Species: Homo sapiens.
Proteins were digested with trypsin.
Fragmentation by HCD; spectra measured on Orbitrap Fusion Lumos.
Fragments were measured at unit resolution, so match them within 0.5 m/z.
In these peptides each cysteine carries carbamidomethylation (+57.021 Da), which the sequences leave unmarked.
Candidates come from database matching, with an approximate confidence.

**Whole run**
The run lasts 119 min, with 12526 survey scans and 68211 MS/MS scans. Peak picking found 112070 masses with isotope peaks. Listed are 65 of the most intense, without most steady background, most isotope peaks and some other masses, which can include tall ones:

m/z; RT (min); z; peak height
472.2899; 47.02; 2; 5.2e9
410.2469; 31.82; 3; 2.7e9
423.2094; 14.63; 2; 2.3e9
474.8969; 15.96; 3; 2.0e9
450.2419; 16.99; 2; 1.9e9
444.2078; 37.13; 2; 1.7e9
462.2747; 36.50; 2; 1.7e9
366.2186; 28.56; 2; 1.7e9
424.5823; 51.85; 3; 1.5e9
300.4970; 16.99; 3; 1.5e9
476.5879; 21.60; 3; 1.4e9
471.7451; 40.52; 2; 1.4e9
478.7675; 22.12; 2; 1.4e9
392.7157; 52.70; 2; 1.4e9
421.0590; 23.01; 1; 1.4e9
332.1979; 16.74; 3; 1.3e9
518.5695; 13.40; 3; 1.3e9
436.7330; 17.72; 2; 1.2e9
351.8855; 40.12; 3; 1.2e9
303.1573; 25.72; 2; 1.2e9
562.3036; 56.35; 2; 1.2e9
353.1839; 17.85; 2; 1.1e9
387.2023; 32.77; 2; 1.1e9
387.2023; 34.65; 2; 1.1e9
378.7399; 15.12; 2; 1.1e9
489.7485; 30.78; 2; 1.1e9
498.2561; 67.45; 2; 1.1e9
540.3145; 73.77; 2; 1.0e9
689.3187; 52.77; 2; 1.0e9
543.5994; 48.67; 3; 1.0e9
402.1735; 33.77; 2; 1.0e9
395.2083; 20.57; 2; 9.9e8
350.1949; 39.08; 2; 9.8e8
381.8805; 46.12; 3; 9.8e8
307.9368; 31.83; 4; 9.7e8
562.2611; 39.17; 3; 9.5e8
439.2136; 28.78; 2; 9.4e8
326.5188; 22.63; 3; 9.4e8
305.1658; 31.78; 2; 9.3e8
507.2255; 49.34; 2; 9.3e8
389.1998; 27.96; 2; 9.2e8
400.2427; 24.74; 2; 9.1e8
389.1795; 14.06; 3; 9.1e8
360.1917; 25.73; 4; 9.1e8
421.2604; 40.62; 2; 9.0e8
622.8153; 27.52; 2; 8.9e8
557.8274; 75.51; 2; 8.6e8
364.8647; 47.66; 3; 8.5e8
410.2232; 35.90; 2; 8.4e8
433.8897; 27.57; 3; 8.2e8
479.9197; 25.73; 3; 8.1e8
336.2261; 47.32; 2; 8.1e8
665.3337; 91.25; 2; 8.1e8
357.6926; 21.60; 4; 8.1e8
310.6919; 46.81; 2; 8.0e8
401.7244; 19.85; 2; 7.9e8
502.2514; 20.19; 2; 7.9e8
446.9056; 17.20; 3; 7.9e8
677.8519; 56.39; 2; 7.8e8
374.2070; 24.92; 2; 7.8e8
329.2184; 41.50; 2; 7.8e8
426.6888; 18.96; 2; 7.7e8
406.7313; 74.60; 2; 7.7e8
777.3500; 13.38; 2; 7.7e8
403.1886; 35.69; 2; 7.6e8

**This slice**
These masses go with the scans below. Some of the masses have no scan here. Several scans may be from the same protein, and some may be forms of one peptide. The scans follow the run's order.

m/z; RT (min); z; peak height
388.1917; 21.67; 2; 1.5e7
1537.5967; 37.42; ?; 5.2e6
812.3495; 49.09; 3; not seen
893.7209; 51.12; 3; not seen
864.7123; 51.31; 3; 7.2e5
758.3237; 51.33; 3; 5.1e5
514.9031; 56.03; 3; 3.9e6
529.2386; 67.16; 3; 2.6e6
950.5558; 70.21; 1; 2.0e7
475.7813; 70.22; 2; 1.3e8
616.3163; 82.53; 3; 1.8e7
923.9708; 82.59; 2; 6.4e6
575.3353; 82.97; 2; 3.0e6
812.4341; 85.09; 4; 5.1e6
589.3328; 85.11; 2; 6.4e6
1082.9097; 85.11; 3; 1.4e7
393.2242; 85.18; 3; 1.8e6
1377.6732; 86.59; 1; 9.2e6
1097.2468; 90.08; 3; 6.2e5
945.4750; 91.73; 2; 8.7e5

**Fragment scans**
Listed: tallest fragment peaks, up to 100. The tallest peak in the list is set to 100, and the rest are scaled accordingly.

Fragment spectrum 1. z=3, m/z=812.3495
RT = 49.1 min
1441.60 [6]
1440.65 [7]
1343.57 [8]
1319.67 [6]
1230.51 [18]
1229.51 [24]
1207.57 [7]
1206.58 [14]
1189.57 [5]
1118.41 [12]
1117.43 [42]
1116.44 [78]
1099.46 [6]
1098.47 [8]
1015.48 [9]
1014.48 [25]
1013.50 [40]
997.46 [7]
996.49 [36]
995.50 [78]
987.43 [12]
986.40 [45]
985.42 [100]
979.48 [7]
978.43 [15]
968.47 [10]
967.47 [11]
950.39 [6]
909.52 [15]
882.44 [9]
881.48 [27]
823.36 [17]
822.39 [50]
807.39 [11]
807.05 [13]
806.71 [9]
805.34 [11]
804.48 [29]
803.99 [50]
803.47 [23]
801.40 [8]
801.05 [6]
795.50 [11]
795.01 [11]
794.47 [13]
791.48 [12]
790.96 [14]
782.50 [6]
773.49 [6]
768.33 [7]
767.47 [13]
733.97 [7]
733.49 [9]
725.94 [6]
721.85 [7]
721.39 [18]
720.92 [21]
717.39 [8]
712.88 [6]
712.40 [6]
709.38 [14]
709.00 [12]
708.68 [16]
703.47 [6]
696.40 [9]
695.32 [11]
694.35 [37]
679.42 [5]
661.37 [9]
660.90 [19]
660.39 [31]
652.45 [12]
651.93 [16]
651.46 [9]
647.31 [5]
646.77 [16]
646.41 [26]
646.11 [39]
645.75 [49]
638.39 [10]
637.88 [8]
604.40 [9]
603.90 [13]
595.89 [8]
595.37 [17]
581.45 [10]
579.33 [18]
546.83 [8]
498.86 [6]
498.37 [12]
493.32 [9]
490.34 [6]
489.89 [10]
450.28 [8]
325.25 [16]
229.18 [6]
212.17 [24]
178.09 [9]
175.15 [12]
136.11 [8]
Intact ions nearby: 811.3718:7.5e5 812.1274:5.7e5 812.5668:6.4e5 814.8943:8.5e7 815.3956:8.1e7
Matched peaks:
175.15 → y1 +R
450.28 → y3 +CD
579.33 → y4 +E
694.35 → y5 +D
822.39 → y6 +Q
985.42 → y7 +Y
493.32 → y7++
1116.44 → y8 +M
1229.51 → y9 +L
1343.57 → y10 +N
1440.65 → y11 +P
720.92 → y11++
767.47 → b7
881.48 → b8 +N
995.50 → b9 +N
498.37 → b9++
546.83 → b10++ +P
1206.58 → b11 +N
603.90 → b11++
1319.67 → b12 +L
660.39 → b12++
725.94 → b13++ +M
807.39 → b14++ +Y
1098.47 → y8-H2O
679.42 → b6-NH3
1189.57 → b11-NH3
651.46 → b12-H2O++
967.47 → a9 or y7-H2O
806.71 → p-H2O+++
695.32 → y5 isotope
768.33 → b7 isotope
823.36 → y6 isotope
882.44 → b8 isotope
986.40 → y7 isotope
996.49 → b9 isotope
1117.43 → y8 isotope
1207.57 → b11 isotope
1230.51 → y9 isotope
1441.60 → y11 isotope
Best candidate: YRTTSSANNPNLMYQDECDR (very high)

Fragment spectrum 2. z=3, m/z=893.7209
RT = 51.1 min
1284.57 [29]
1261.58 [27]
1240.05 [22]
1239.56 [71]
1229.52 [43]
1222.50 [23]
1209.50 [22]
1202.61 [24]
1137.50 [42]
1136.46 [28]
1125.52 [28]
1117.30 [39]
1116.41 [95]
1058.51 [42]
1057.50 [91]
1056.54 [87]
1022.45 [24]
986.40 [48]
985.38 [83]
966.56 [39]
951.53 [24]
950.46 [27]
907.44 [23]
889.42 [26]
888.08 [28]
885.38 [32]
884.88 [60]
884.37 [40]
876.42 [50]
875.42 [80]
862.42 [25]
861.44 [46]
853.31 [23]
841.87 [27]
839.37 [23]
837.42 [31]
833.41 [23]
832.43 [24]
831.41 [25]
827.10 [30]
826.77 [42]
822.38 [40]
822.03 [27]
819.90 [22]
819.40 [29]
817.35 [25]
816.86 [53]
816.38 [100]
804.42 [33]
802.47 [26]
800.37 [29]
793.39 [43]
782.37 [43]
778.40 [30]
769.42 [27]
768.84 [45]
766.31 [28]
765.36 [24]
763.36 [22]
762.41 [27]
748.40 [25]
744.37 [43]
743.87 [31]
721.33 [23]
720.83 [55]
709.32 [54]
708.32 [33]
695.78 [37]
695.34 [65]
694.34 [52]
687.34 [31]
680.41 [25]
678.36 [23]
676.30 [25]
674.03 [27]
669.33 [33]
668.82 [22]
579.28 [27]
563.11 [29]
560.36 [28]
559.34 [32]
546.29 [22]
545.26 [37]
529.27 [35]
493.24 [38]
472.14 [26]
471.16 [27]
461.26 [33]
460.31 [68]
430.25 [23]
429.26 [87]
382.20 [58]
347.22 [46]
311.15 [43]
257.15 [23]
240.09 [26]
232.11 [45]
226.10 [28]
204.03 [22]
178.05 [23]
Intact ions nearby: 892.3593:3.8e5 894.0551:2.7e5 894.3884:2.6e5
Against scan 1, the neutral mass is about 244.11 Da heavier. The peaks in common include that scan's y4, y5, y6, y7, y8, y9 and y11++. Moved by the same mass, divided by the ion's charge: scan 1's b8 to 1125.52 (b10 here), b9 to 1239.56 (b11 here), b10++ to 668.82 (b12++ here), b12++ to 782.37 (b14++ here).
Matched peaks:
579.28 → y4
694.34 → y5 +D
822.38 → y6 +Q
985.38 → y7 +Y
1116.41 → y8 +M
1229.52 → y9 +L
720.83 → y11++ +PN
204.03 → b3++ +SRY
766.31 → b6 +R[Deamidated]TT
853.31 → b7 +S
1125.52 → b10 +SAN
1239.56 → b11 +N
668.82 → b12++ +P
782.37 → b14++ +NL
676.30 → y5-H2O
748.40 → b6-H2O
888.08 → p-H2O+++
986.40 → y7 isotope
1117.30 → y8 isotope
Best candidate: SRYR[Deamidated]TTSSANNPNLMYQDECDR (moderate); alternatively SR[Deamidated]YRTTSSANNPNLMYQDECDR (very low)
Positional isomers that this scan does not fully resolve.

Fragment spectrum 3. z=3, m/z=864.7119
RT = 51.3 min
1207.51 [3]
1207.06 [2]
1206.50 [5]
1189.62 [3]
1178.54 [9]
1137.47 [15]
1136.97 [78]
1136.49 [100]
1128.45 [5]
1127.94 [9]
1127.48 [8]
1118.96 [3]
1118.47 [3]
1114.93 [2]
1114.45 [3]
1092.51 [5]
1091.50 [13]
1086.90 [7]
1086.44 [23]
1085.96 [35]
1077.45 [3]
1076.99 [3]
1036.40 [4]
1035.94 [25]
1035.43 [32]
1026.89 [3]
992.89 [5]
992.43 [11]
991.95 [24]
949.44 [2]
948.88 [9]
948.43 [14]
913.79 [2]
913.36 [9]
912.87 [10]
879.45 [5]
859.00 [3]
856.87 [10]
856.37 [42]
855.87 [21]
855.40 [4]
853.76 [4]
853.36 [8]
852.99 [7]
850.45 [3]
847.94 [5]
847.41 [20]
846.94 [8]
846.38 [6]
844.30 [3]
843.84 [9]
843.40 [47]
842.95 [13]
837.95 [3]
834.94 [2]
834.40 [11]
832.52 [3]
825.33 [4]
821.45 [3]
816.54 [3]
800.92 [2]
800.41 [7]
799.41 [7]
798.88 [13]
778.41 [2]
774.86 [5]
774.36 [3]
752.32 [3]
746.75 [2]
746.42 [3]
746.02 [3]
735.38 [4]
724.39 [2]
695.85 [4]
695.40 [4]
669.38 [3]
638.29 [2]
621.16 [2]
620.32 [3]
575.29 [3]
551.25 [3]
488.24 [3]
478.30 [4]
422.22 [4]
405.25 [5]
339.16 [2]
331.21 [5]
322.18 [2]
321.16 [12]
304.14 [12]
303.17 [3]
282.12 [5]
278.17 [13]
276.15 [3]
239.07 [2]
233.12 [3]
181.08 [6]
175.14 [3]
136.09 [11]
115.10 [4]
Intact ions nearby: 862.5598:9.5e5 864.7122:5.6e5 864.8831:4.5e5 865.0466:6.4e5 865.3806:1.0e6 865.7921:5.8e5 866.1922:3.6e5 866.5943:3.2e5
Matched peaks:
175.14 → y1 +R
331.21 → y2 +R
735.38 → y5 +ECD
850.45 → y6 +D
855.87 → y13++
912.87 → y14++ +N
948.43 → y15++ +A
991.95 → y16++ +S
1035.43 → y17++ +S
1085.96 → y18++ +T
1136.49 → y19++ +T
321.16 → b2 +YR[Deamidated]
422.22 → b3 +T
303.17 → b2-H2O
304.14 → b2-NH3 or y4++
798.88 → y12++ or b14-H2O++
1127.94 → y19-NH3++ or y19-H2O++
136.09 → Imm-Y
Best candidate: YR[Deamidated]TTSSANNPNLMYQDECDRR (very high)

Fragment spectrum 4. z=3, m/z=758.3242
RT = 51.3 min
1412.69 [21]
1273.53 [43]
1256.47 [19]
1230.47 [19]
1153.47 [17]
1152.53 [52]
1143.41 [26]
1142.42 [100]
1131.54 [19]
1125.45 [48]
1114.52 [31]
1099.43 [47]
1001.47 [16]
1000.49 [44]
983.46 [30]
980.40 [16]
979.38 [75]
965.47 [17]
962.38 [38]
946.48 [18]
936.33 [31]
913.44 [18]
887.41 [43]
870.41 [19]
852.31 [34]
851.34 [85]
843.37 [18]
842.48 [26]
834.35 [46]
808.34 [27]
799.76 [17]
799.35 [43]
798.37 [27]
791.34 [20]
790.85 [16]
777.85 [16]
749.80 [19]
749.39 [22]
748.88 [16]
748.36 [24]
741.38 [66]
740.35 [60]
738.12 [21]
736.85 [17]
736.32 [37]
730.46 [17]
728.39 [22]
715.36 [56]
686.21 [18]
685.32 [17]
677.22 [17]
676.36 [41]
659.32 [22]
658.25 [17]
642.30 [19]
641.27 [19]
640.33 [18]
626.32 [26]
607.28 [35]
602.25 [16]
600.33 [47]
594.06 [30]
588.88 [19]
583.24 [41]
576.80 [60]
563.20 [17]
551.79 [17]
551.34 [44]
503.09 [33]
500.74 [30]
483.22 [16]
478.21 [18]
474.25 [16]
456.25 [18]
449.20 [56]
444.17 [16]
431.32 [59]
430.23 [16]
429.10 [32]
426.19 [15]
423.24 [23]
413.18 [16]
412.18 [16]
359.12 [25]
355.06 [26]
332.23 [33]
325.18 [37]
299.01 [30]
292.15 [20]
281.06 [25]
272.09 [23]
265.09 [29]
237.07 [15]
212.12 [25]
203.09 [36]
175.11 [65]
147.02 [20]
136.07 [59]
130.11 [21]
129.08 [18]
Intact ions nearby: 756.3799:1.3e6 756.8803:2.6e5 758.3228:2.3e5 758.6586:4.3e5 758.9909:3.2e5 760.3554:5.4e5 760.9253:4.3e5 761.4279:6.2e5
Matched peaks:
175.11 → y1 +R
332.23 → y2 +R[Deamidated]
607.28 → y4 +CD
736.32 → y5 +E
851.34 → y6 +D
426.19 → y6++
979.38 → y7 +Q
1142.42 → y8 +Y
1273.53 → y9 +M
799.35 → y12++ +PNL
913.44 → y14++ +NN
203.09 → b2 +TT
676.36 → b7
887.41 → b9 +PN
444.17 → b9++
1000.49 → b10 +L
500.74 → b10++
1131.54 → b11 +M
1256.47 → y9-NH3
272.09 → b3-H2O
359.12 → b4-H2O
658.25 → b7-H2O
659.32 → b7-NH3
834.35 → b15++ or y6-NH3
962.38 → b17-H2O++ or y7-NH3
983.46 → y16-H2O++ or b10-NH3
136.07 → Imm-Y
677.22 → b7 isotope
852.31 → y6 isotope
980.40 → y7 isotope
1001.47 → b10 isotope
1143.41 → y8 isotope
Best candidate: TTSSANNPNLMYQDECDR[Deamidated]R (high)

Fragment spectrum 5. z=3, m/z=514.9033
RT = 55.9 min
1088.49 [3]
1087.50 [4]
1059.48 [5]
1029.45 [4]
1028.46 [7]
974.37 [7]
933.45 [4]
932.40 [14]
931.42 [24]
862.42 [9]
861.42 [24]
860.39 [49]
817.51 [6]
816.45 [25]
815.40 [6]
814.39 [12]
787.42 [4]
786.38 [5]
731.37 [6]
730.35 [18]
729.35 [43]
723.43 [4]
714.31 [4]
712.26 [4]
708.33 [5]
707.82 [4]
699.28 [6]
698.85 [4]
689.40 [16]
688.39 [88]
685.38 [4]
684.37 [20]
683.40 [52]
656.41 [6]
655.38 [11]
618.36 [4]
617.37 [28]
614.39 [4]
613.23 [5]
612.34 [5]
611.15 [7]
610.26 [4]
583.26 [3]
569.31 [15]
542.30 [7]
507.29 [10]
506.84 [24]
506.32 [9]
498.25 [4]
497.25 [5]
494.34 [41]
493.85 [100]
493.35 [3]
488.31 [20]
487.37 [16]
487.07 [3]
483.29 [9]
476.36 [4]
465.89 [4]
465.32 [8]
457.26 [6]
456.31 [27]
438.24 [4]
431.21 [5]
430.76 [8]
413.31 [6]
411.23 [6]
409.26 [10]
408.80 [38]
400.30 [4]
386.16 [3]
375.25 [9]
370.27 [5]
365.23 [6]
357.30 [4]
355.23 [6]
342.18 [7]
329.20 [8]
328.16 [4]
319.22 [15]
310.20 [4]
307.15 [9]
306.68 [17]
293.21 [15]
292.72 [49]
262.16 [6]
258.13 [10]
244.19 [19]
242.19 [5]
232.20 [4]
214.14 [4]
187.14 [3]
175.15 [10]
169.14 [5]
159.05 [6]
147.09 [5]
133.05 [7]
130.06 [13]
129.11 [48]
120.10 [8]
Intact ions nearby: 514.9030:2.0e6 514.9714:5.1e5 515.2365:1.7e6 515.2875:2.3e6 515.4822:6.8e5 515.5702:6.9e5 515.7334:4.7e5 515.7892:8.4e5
Matched peaks:
147.09 → y1 +K
262.16 → y2 +D
319.22 → y3 +G
456.31 → y4 +H
569.31 → y5 +I
729.35 → y6 +C
365.23 → y6++
860.39 → y7 +M
430.76 → y7++
931.42 → y8 +A
1028.46 → y9 +P
329.20 → b3 +RDG
258.13 → b4++ +W
306.68 → b5++ +P
683.40 → b6 +A
342.18 → b6++
814.39 → b7 +M
974.37 → b8 +C
1087.50 → b9 +I
408.80 → b10+++ +H
698.85 → b12++ +GD
438.24 → y4-H2O
497.25 → b4-H2O
129.11 → a1 or y1-H2O
159.05 → Imm-W
684.37 → b6 isotope
730.35 → y6 isotope
815.40 → b7 isotope
861.42 → y7 isotope
932.40 → y8 isotope
1029.45 → y9 isotope
1088.49 → b9 isotope
Best candidate: RDGWPAMCIHGDK (very high)

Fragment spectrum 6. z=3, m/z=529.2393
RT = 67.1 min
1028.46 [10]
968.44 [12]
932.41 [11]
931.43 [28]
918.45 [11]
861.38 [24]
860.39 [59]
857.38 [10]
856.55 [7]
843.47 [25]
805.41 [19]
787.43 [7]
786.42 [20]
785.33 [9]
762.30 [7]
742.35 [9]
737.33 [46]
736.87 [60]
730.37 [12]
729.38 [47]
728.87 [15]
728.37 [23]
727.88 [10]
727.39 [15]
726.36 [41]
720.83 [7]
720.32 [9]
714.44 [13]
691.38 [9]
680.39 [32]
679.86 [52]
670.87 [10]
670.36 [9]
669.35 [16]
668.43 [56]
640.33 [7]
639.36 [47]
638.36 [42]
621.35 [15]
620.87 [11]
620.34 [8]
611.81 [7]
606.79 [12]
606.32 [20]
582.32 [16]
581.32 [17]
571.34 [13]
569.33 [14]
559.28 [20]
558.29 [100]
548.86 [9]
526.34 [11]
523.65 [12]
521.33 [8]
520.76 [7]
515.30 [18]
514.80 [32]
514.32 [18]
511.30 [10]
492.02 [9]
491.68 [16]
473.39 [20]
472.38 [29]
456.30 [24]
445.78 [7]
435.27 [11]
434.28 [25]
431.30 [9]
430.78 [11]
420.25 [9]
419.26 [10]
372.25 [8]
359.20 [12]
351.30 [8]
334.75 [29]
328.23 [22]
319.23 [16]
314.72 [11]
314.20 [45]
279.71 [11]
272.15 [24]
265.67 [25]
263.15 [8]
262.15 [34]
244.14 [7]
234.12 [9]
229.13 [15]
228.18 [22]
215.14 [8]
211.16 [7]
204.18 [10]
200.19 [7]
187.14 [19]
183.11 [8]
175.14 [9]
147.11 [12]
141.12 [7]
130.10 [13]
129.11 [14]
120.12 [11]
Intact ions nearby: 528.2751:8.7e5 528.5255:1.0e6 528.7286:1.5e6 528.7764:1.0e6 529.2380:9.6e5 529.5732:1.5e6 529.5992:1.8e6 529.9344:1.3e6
Compared with scan 5, this peptide measures about 43.01 Da heavier. Recurring here: scan 5's y3, y4, y5, y6, y7, y7++, y8 and y9. Shifted by that mass, divided by the ion's charge: that scan's b3 to 372.25, b4++ to 279.71, b5++ to 328.23, b6 to 726.36, b7 to 857.38.
Matched peaks:
147.11 → y1 +K
262.15 → y2 +D
319.23 → y3 +G
456.30 → y4 +H
569.33 → y5 +I
729.38 → y6 +C
860.39 → y7 +M
430.78 → y7++
931.43 → y8 +A
1028.46 → y9 +P
514.80 → y9++
200.19 → b1 +[Carbamyl]-R
372.25 → b3 +DG
558.29 → b4 +W
279.71 → b4++
328.23 → b5++ +P
726.36 → b6 +A
857.38 → b7 +M
720.32 → b12++
129.11 → y1-H2O
559.28 → b4 isotope
727.39 → b6 isotope
730.37 → y6 isotope
861.38 → y7 isotope
932.41 → y8 isotope
Best candidate: [Carbamyl]-RDGWPAMCIHGDK (high)

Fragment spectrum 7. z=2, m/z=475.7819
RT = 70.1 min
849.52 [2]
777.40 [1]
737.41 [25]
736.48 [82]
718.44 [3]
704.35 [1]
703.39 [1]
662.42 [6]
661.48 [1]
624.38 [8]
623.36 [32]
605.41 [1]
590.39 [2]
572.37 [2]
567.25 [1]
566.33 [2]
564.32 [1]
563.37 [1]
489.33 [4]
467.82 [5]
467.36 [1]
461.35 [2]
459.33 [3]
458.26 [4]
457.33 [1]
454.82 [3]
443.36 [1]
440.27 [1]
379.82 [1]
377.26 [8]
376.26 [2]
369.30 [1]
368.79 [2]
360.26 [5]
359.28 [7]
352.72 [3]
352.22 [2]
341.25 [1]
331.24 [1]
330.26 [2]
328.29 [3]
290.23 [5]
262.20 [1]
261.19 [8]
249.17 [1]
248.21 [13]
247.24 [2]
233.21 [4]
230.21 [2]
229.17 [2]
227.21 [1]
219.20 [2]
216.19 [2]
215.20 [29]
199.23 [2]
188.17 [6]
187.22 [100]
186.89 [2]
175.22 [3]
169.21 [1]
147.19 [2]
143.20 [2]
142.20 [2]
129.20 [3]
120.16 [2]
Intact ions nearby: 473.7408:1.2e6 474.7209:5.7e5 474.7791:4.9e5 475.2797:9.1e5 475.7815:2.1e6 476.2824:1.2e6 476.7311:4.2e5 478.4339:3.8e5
Matched peaks:
147.19 → y1 +K
248.21 → y2 +T
377.26 → y3 +E
623.36 → y5 +FV
736.48 → y6 +I
368.79 → y6++
215.20 → b2 +TI
328.29 → b3 +I
129.20 → y1-H2O
230.21 → y2-H2O
359.28 → y3-H2O
458.26 → y4-H2O
718.44 → y6-H2O
187.22 → a2
120.16 → Imm-F
624.38 → y5 isotope
737.41 → y6 isotope
Best candidate: TIIFVETK (very high)

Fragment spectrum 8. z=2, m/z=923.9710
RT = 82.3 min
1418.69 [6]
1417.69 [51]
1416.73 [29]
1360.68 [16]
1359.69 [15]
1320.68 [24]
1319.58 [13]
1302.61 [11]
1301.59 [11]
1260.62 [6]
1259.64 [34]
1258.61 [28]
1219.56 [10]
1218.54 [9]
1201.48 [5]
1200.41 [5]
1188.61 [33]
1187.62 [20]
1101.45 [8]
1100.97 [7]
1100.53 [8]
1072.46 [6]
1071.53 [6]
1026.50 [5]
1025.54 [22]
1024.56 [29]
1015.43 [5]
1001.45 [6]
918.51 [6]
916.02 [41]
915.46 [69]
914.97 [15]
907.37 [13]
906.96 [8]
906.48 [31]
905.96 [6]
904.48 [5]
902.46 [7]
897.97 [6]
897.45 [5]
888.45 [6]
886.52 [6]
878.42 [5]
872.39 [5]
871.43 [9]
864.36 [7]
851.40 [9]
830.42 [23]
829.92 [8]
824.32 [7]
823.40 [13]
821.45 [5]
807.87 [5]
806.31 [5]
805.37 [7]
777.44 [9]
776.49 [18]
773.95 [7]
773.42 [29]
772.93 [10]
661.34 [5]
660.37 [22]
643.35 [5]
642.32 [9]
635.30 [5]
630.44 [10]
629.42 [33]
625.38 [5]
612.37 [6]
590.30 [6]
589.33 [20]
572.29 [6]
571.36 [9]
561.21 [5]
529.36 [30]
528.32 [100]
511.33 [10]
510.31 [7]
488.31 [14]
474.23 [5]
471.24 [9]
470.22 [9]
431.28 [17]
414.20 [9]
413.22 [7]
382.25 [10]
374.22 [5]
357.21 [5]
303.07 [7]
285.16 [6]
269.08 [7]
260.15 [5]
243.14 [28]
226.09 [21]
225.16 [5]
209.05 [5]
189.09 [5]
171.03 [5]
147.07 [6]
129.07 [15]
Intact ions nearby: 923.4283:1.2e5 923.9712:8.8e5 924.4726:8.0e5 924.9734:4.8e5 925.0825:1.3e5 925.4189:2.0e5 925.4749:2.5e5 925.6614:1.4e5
Matched peaks:
147.07 → y1 +K
260.15 → y2 +L
374.22 → y3 +N
528.32 → y5 +PG
629.42 → y6 +T
776.49 → y7 +F
1024.56 → y9 +TF
1187.62 → y10 +Y
1258.61 → y11 +A
1359.69 → y12 +T
772.93 → y14++ +KG
830.42 → y15++ +N
189.09 → b2 +ST
303.07 → b3 +N
488.31 → b5 +KG
589.33 → b6 +T
660.37 → b7 +A
823.40 → b8 +Y
1071.53 → b10 +TF
1218.54 → b11 +F
1319.58 → b12 +T
129.07 → y1-H2O
243.14 → y2-NH3
357.21 → y3-NH3
510.31 → y5-H2O
511.33 → y5-NH3
612.37 → y6-NH3
871.43 → y16-H2O++
171.03 → b2-H2O
285.16 → b3-H2O
414.20 → b4-NH3
470.22 → b5-H2O
571.36 → b6-H2O
642.32 → b7-H2O
805.37 → b8-H2O
1301.59 → b12-H2O
1302.61 → b12-NH3
431.28 → b4 or y4
906.48 → b9-H2O or y8-NH3
1416.73 → y13 or b13
915.46 → p-H2O++
529.36 → y5 isotope
590.30 → b6 isotope
630.44 → y6 isotope
661.34 → b7 isotope
777.44 → y7 isotope
824.32 → b8 isotope
1025.54 → y9 isotope
1360.68 → y12 isotope
Best candidate: STNKGTAYTFFTPGNLK (very high)

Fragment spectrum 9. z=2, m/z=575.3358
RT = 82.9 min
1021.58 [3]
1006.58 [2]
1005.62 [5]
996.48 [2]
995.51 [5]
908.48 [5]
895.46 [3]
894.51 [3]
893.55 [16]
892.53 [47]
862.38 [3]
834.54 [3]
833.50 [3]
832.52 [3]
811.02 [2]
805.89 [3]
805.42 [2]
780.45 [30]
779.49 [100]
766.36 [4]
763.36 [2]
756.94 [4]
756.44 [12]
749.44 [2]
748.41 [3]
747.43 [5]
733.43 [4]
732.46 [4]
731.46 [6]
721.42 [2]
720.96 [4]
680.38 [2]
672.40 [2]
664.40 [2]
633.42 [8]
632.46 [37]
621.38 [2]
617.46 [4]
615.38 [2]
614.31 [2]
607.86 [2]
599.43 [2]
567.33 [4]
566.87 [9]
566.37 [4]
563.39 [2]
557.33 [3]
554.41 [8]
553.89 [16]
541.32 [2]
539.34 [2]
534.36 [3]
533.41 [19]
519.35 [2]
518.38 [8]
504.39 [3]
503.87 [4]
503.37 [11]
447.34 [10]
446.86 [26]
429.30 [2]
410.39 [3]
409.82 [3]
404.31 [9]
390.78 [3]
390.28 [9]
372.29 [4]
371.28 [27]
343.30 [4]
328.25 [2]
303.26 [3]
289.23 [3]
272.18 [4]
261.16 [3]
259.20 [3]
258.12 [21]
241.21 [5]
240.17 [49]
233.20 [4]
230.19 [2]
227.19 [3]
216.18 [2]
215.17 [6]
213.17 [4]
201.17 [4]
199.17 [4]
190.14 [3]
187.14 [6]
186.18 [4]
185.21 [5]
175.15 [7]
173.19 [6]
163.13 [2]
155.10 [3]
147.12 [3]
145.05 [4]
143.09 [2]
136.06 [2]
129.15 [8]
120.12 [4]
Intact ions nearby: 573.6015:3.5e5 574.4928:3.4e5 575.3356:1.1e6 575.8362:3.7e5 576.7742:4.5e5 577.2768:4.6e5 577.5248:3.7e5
Matched peaks:
175.15 → y1 +R
303.26 → y2 +K
404.31 → y3 +T
533.41 → y4 +E
632.46 → y5 +V
779.49 → y6 +F
390.28 → y6++
892.53 → y7 +I
446.86 → y7++
1005.62 → y8 +I
503.37 → y8++
145.05 → b1 +[Carbamyl]-T
258.12 → b2 +I
371.28 → b3 +I
518.38 → b4 +F
617.46 → b5 +V
615.38 → y5-NH3
240.17 → b2-H2O
599.43 → b5-H2O
230.19 → a2
343.30 → a3
120.12 → Imm-F
372.29 → b3 isotope
519.35 → b4 isotope
534.36 → y4 isotope
633.42 → y5 isotope
780.45 → y6 isotope
893.55 → y7 isotope
1006.58 → y8 isotope
Best candidate: [Carbamyl]-TIIFVETKR (high)

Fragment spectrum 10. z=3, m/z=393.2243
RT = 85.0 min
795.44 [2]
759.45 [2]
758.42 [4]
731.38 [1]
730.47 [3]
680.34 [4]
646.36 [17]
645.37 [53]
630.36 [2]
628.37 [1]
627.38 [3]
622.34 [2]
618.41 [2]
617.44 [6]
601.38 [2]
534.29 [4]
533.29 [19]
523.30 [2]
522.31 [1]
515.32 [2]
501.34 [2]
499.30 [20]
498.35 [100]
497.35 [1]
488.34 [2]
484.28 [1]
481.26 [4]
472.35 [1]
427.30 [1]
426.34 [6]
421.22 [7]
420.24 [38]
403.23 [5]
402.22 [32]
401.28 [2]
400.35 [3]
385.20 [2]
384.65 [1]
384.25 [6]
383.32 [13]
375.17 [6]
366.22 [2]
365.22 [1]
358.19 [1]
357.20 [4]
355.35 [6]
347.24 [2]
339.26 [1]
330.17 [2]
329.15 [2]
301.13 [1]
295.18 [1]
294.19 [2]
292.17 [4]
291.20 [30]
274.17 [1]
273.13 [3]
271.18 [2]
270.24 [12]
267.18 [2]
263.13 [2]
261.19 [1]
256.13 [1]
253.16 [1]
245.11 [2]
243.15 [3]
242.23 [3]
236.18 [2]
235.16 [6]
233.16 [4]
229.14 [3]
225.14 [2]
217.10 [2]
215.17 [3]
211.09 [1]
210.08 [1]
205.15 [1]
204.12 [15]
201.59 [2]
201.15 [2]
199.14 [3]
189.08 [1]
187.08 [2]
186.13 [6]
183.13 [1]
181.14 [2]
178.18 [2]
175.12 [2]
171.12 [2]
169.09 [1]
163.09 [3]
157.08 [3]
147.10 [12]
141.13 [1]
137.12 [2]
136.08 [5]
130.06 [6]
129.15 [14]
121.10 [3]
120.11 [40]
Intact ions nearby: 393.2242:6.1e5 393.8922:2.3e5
Matched peaks:
147.10 → y1 +K
204.12 → y2 +G
291.20 → y3 +S
420.24 → y4 +E
533.29 → y5 +L
267.18 → y5++
680.34 → y6 +F
270.24 → b2 +RL
383.32 → b3 +I
498.35 → b4 +D
645.37 → b5 +F
758.42 → b6 +L
186.13 → y2-H2O
273.13 → y3-H2O
402.22 → y4-H2O
481.26 → b4-NH3
627.38 → b5-H2O
242.23 → a2
355.35 → a3
129.15 → a1 or y1-H2O
120.11 → Imm-F
421.22 → y4 isotope
499.30 → b4 isotope
534.29 → y5 isotope
628.37 → b5-H2O isotope
646.36 → b5 isotope
759.45 → b6 isotope
Best candidate: RLIDFLESGK (very high)

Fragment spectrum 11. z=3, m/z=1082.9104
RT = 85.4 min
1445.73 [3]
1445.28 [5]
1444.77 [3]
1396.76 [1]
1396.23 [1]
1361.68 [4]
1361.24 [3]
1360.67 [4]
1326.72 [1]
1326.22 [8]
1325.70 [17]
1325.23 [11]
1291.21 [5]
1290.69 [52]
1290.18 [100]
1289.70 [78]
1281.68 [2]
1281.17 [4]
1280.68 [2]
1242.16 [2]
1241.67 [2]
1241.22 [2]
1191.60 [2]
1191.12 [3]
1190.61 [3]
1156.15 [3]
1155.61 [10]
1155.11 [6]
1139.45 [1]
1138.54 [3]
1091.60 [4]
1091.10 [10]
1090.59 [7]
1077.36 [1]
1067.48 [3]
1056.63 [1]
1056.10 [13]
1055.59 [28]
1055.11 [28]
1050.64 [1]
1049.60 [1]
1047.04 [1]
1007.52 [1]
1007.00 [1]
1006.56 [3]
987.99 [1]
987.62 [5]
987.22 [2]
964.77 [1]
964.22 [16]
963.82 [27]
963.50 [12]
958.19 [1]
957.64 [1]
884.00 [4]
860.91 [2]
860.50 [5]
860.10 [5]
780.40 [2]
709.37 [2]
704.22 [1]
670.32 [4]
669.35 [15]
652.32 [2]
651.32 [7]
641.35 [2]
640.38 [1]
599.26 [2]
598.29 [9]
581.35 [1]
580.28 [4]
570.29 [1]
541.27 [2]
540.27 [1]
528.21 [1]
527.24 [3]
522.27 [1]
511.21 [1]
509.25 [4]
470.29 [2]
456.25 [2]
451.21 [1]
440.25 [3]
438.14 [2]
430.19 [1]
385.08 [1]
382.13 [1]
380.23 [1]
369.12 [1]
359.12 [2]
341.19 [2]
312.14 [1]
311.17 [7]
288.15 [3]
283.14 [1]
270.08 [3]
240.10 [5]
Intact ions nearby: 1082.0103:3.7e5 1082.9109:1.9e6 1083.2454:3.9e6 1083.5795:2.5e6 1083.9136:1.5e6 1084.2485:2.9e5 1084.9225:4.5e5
Matched peaks:
1006.56 → y19++
1055.11 → y20++ +P
1155.61 → y22++ +EA
1190.61 → y23++ +A
1241.22 → y24++ +T
1290.18 → y25++ +P
1325.70 → y26++ +A
1360.67 → y27++ +A
963.82 → y29+++ +PA
527.24 → b6
598.29 → b7 +A
669.35 → b8 +A
1067.48 → b12
1138.54 → b13 +A
509.25 → b6-H2O
580.28 → b7-H2O
651.32 → b8-H2O
641.35 → a8
528.21 → b6 isotope
581.35 → b7-H2O isotope
599.26 → b7 isotope
652.32 → b8-H2O isotope
670.32 → b8 isotope
1139.45 → b13 isotope
Best candidate: ESAAPAAAPTAEAPPPSVVTRPEPQALPSPAIR (very high)

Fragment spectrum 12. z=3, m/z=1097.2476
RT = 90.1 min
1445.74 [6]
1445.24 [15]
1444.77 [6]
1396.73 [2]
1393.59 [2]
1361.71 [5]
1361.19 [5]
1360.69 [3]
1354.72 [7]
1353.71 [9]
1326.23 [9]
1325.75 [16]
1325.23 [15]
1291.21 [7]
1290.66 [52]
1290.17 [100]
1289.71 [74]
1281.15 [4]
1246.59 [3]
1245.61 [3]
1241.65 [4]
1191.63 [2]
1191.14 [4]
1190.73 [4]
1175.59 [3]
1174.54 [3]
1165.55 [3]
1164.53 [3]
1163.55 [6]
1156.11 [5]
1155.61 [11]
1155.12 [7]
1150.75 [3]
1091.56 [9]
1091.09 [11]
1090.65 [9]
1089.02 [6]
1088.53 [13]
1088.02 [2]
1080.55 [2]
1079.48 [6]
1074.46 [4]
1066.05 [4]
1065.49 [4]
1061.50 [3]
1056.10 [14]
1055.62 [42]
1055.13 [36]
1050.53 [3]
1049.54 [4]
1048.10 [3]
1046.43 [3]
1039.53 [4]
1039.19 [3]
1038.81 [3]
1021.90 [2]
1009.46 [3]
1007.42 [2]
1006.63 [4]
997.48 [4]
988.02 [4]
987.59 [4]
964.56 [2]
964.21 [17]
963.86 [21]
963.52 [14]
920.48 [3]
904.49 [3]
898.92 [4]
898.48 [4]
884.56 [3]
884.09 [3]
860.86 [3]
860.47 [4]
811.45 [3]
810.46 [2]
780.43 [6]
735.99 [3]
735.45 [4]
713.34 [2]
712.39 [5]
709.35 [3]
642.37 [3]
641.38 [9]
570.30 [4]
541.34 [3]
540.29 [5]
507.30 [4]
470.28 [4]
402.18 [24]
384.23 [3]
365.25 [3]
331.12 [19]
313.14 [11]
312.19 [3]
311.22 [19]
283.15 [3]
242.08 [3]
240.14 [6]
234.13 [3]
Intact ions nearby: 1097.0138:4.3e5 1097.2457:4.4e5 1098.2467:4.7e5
Matched peaks:
1049.54 → y10
1006.63 → y19++
1055.13 → y20++ +P
1091.09 → y21++ +A
1155.61 → y22++ +E
1190.73 → y23++ +A
1290.17 → y25++ +PT
1325.23 → y26++ +A
1445.24 → y29++ +PAA
963.86 → y29+++
331.12 → b3 +[Carbamyl]-ESA
402.18 → b4 +A
570.30 → b6 +PA
641.38 → b7 +A
712.39 → b8 +A
735.45 → y7-H2O
242.08 → b2-H2O
313.14 → b3-H2O
1163.55 → b13-H2O
1091.56 → p-H2O+++
642.37 → b7 isotope
713.34 → b8 isotope
1050.53 → y10 isotope
1164.53 → b13-H2O isotope
Best candidate: [Carbamyl]-ESAAPAAAPTAEAPPPSVVTRPEPQALPSPAIR (very low)

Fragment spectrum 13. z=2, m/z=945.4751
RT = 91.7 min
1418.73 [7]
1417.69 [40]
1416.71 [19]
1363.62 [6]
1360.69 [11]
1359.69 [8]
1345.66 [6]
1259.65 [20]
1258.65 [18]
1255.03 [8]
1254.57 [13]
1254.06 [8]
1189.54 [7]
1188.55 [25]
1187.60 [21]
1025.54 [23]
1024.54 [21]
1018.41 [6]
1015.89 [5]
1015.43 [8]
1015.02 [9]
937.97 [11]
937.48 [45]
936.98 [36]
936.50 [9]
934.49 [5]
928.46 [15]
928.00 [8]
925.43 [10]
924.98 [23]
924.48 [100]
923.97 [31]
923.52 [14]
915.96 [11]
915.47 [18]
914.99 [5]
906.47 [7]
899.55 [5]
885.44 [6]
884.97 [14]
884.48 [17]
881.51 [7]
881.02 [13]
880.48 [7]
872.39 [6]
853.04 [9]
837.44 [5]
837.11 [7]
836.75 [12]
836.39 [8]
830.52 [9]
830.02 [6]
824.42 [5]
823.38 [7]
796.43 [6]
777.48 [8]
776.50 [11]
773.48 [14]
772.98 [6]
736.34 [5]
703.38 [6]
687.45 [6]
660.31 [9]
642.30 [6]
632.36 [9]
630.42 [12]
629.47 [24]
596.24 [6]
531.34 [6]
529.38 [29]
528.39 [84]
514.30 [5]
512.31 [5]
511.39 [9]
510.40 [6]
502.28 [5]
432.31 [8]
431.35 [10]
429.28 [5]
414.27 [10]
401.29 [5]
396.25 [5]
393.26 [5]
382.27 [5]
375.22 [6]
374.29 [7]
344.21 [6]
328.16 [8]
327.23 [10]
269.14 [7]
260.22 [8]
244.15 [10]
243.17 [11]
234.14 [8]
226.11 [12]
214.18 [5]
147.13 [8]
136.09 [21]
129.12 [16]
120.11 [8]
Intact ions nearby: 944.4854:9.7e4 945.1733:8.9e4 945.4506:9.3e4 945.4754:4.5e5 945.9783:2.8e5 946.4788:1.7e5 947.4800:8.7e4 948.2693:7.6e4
Against scan 8, the neutral mass is about 43.01 Da heavier. The peaks in common include scan 8's y6, y7, y9, y10, y11, y12, y14++ and y15++. Shifted by that mass: scan 8's b5 to 531.34, b6 to 632.36, b7 to 703.38.
Matched peaks:
147.13 → y1 +K
260.22 → y2 +L
374.29 → y3 +N
431.35 → y4 +G
528.39 → y5 +P
629.47 → y6 +T
776.50 → y7 +F
923.52 → y8 +F
1024.54 → y9 +T
1187.60 → y10 +Y
1258.65 → y11 +A
1359.69 → y12 +T
1416.71 → y13 +G
772.98 → y14++ +K
830.02 → y15++ +N
880.48 → y16++ +T
531.34 → b5
632.36 → b6 +T
703.38 → b7 +A
129.12 → y1-H2O
243.17 → y2-NH3
414.27 → y4-NH3
510.40 → y5-H2O
511.39 → y5-NH3
906.47 → y8-NH3
214.18 → b2-H2O
514.30 → b5-NH3
1345.66 → b12-NH3
936.50 → p-H2O++
120.11 → Imm-F
136.09 → Imm-Y
529.38 → y5 isotope
630.42 → y6 isotope
Best candidate: [Carbamyl]-STNKGTAYTFFTPGNLK (high)

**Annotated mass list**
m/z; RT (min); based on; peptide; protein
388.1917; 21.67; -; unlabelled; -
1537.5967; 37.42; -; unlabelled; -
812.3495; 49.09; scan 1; YRTTSSANNPNLMYQDECDR; DDX17
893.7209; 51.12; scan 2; SRYR[Deamidated]TTSSANNPNLMYQDECDR (site uncertain); DDX17
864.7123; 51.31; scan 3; YR[Deamidated]TTSSANNPNLMYQDECDRR; DDX17
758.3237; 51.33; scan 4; TTSSANNPNLMYQDECDR[Deamidated]R; DDX17
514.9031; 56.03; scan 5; RDGWPAMCIHGDK; DDX17
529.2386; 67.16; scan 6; [Carbamyl]-RDGWPAMCIHGDK; DDX17
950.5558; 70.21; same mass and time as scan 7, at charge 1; TIIFVETK; DDX17
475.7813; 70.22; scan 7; TIIFVETK; DDX17
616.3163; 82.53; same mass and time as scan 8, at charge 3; STNKGTAYTFFTPGNLK; DDX17
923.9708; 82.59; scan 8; STNKGTAYTFFTPGNLK; DDX17
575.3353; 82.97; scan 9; [Carbamyl]-TIIFVETKR; DDX17
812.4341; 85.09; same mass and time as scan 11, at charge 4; ESAAPAAAPTAEAPPPSVVTRPEPQALPSPAIR; DDX17
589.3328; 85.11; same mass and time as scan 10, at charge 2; RLIDFLESGK; DDX17
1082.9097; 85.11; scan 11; ESAAPAAAPTAEAPPPSVVTRPEPQALPSPAIR; DDX17
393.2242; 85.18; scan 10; RLIDFLESGK; DDX17
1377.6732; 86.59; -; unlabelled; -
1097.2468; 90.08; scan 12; [Carbamyl]-ESAAPAAAPTAEAPPPSVVTRPEPQALPSPAIR (only a guess); DDX17, if the peptide is right
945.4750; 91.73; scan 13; [Carbamyl]-STNKGTAYTFFTPGNLK; DDX17

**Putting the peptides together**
- Scans 1, 2, 3, 4, 5, 6, 7, 8, 9, 10, 11 and 13: 10 peptides of Probable ATP-dependent RNA helicase DDX17 (DDX17, Q92841). These scans cover residues 36-68, 304-313, 421-429, 440-452, 512-528 and 565-587 of its 729 residues. Scan 12 may belong here too.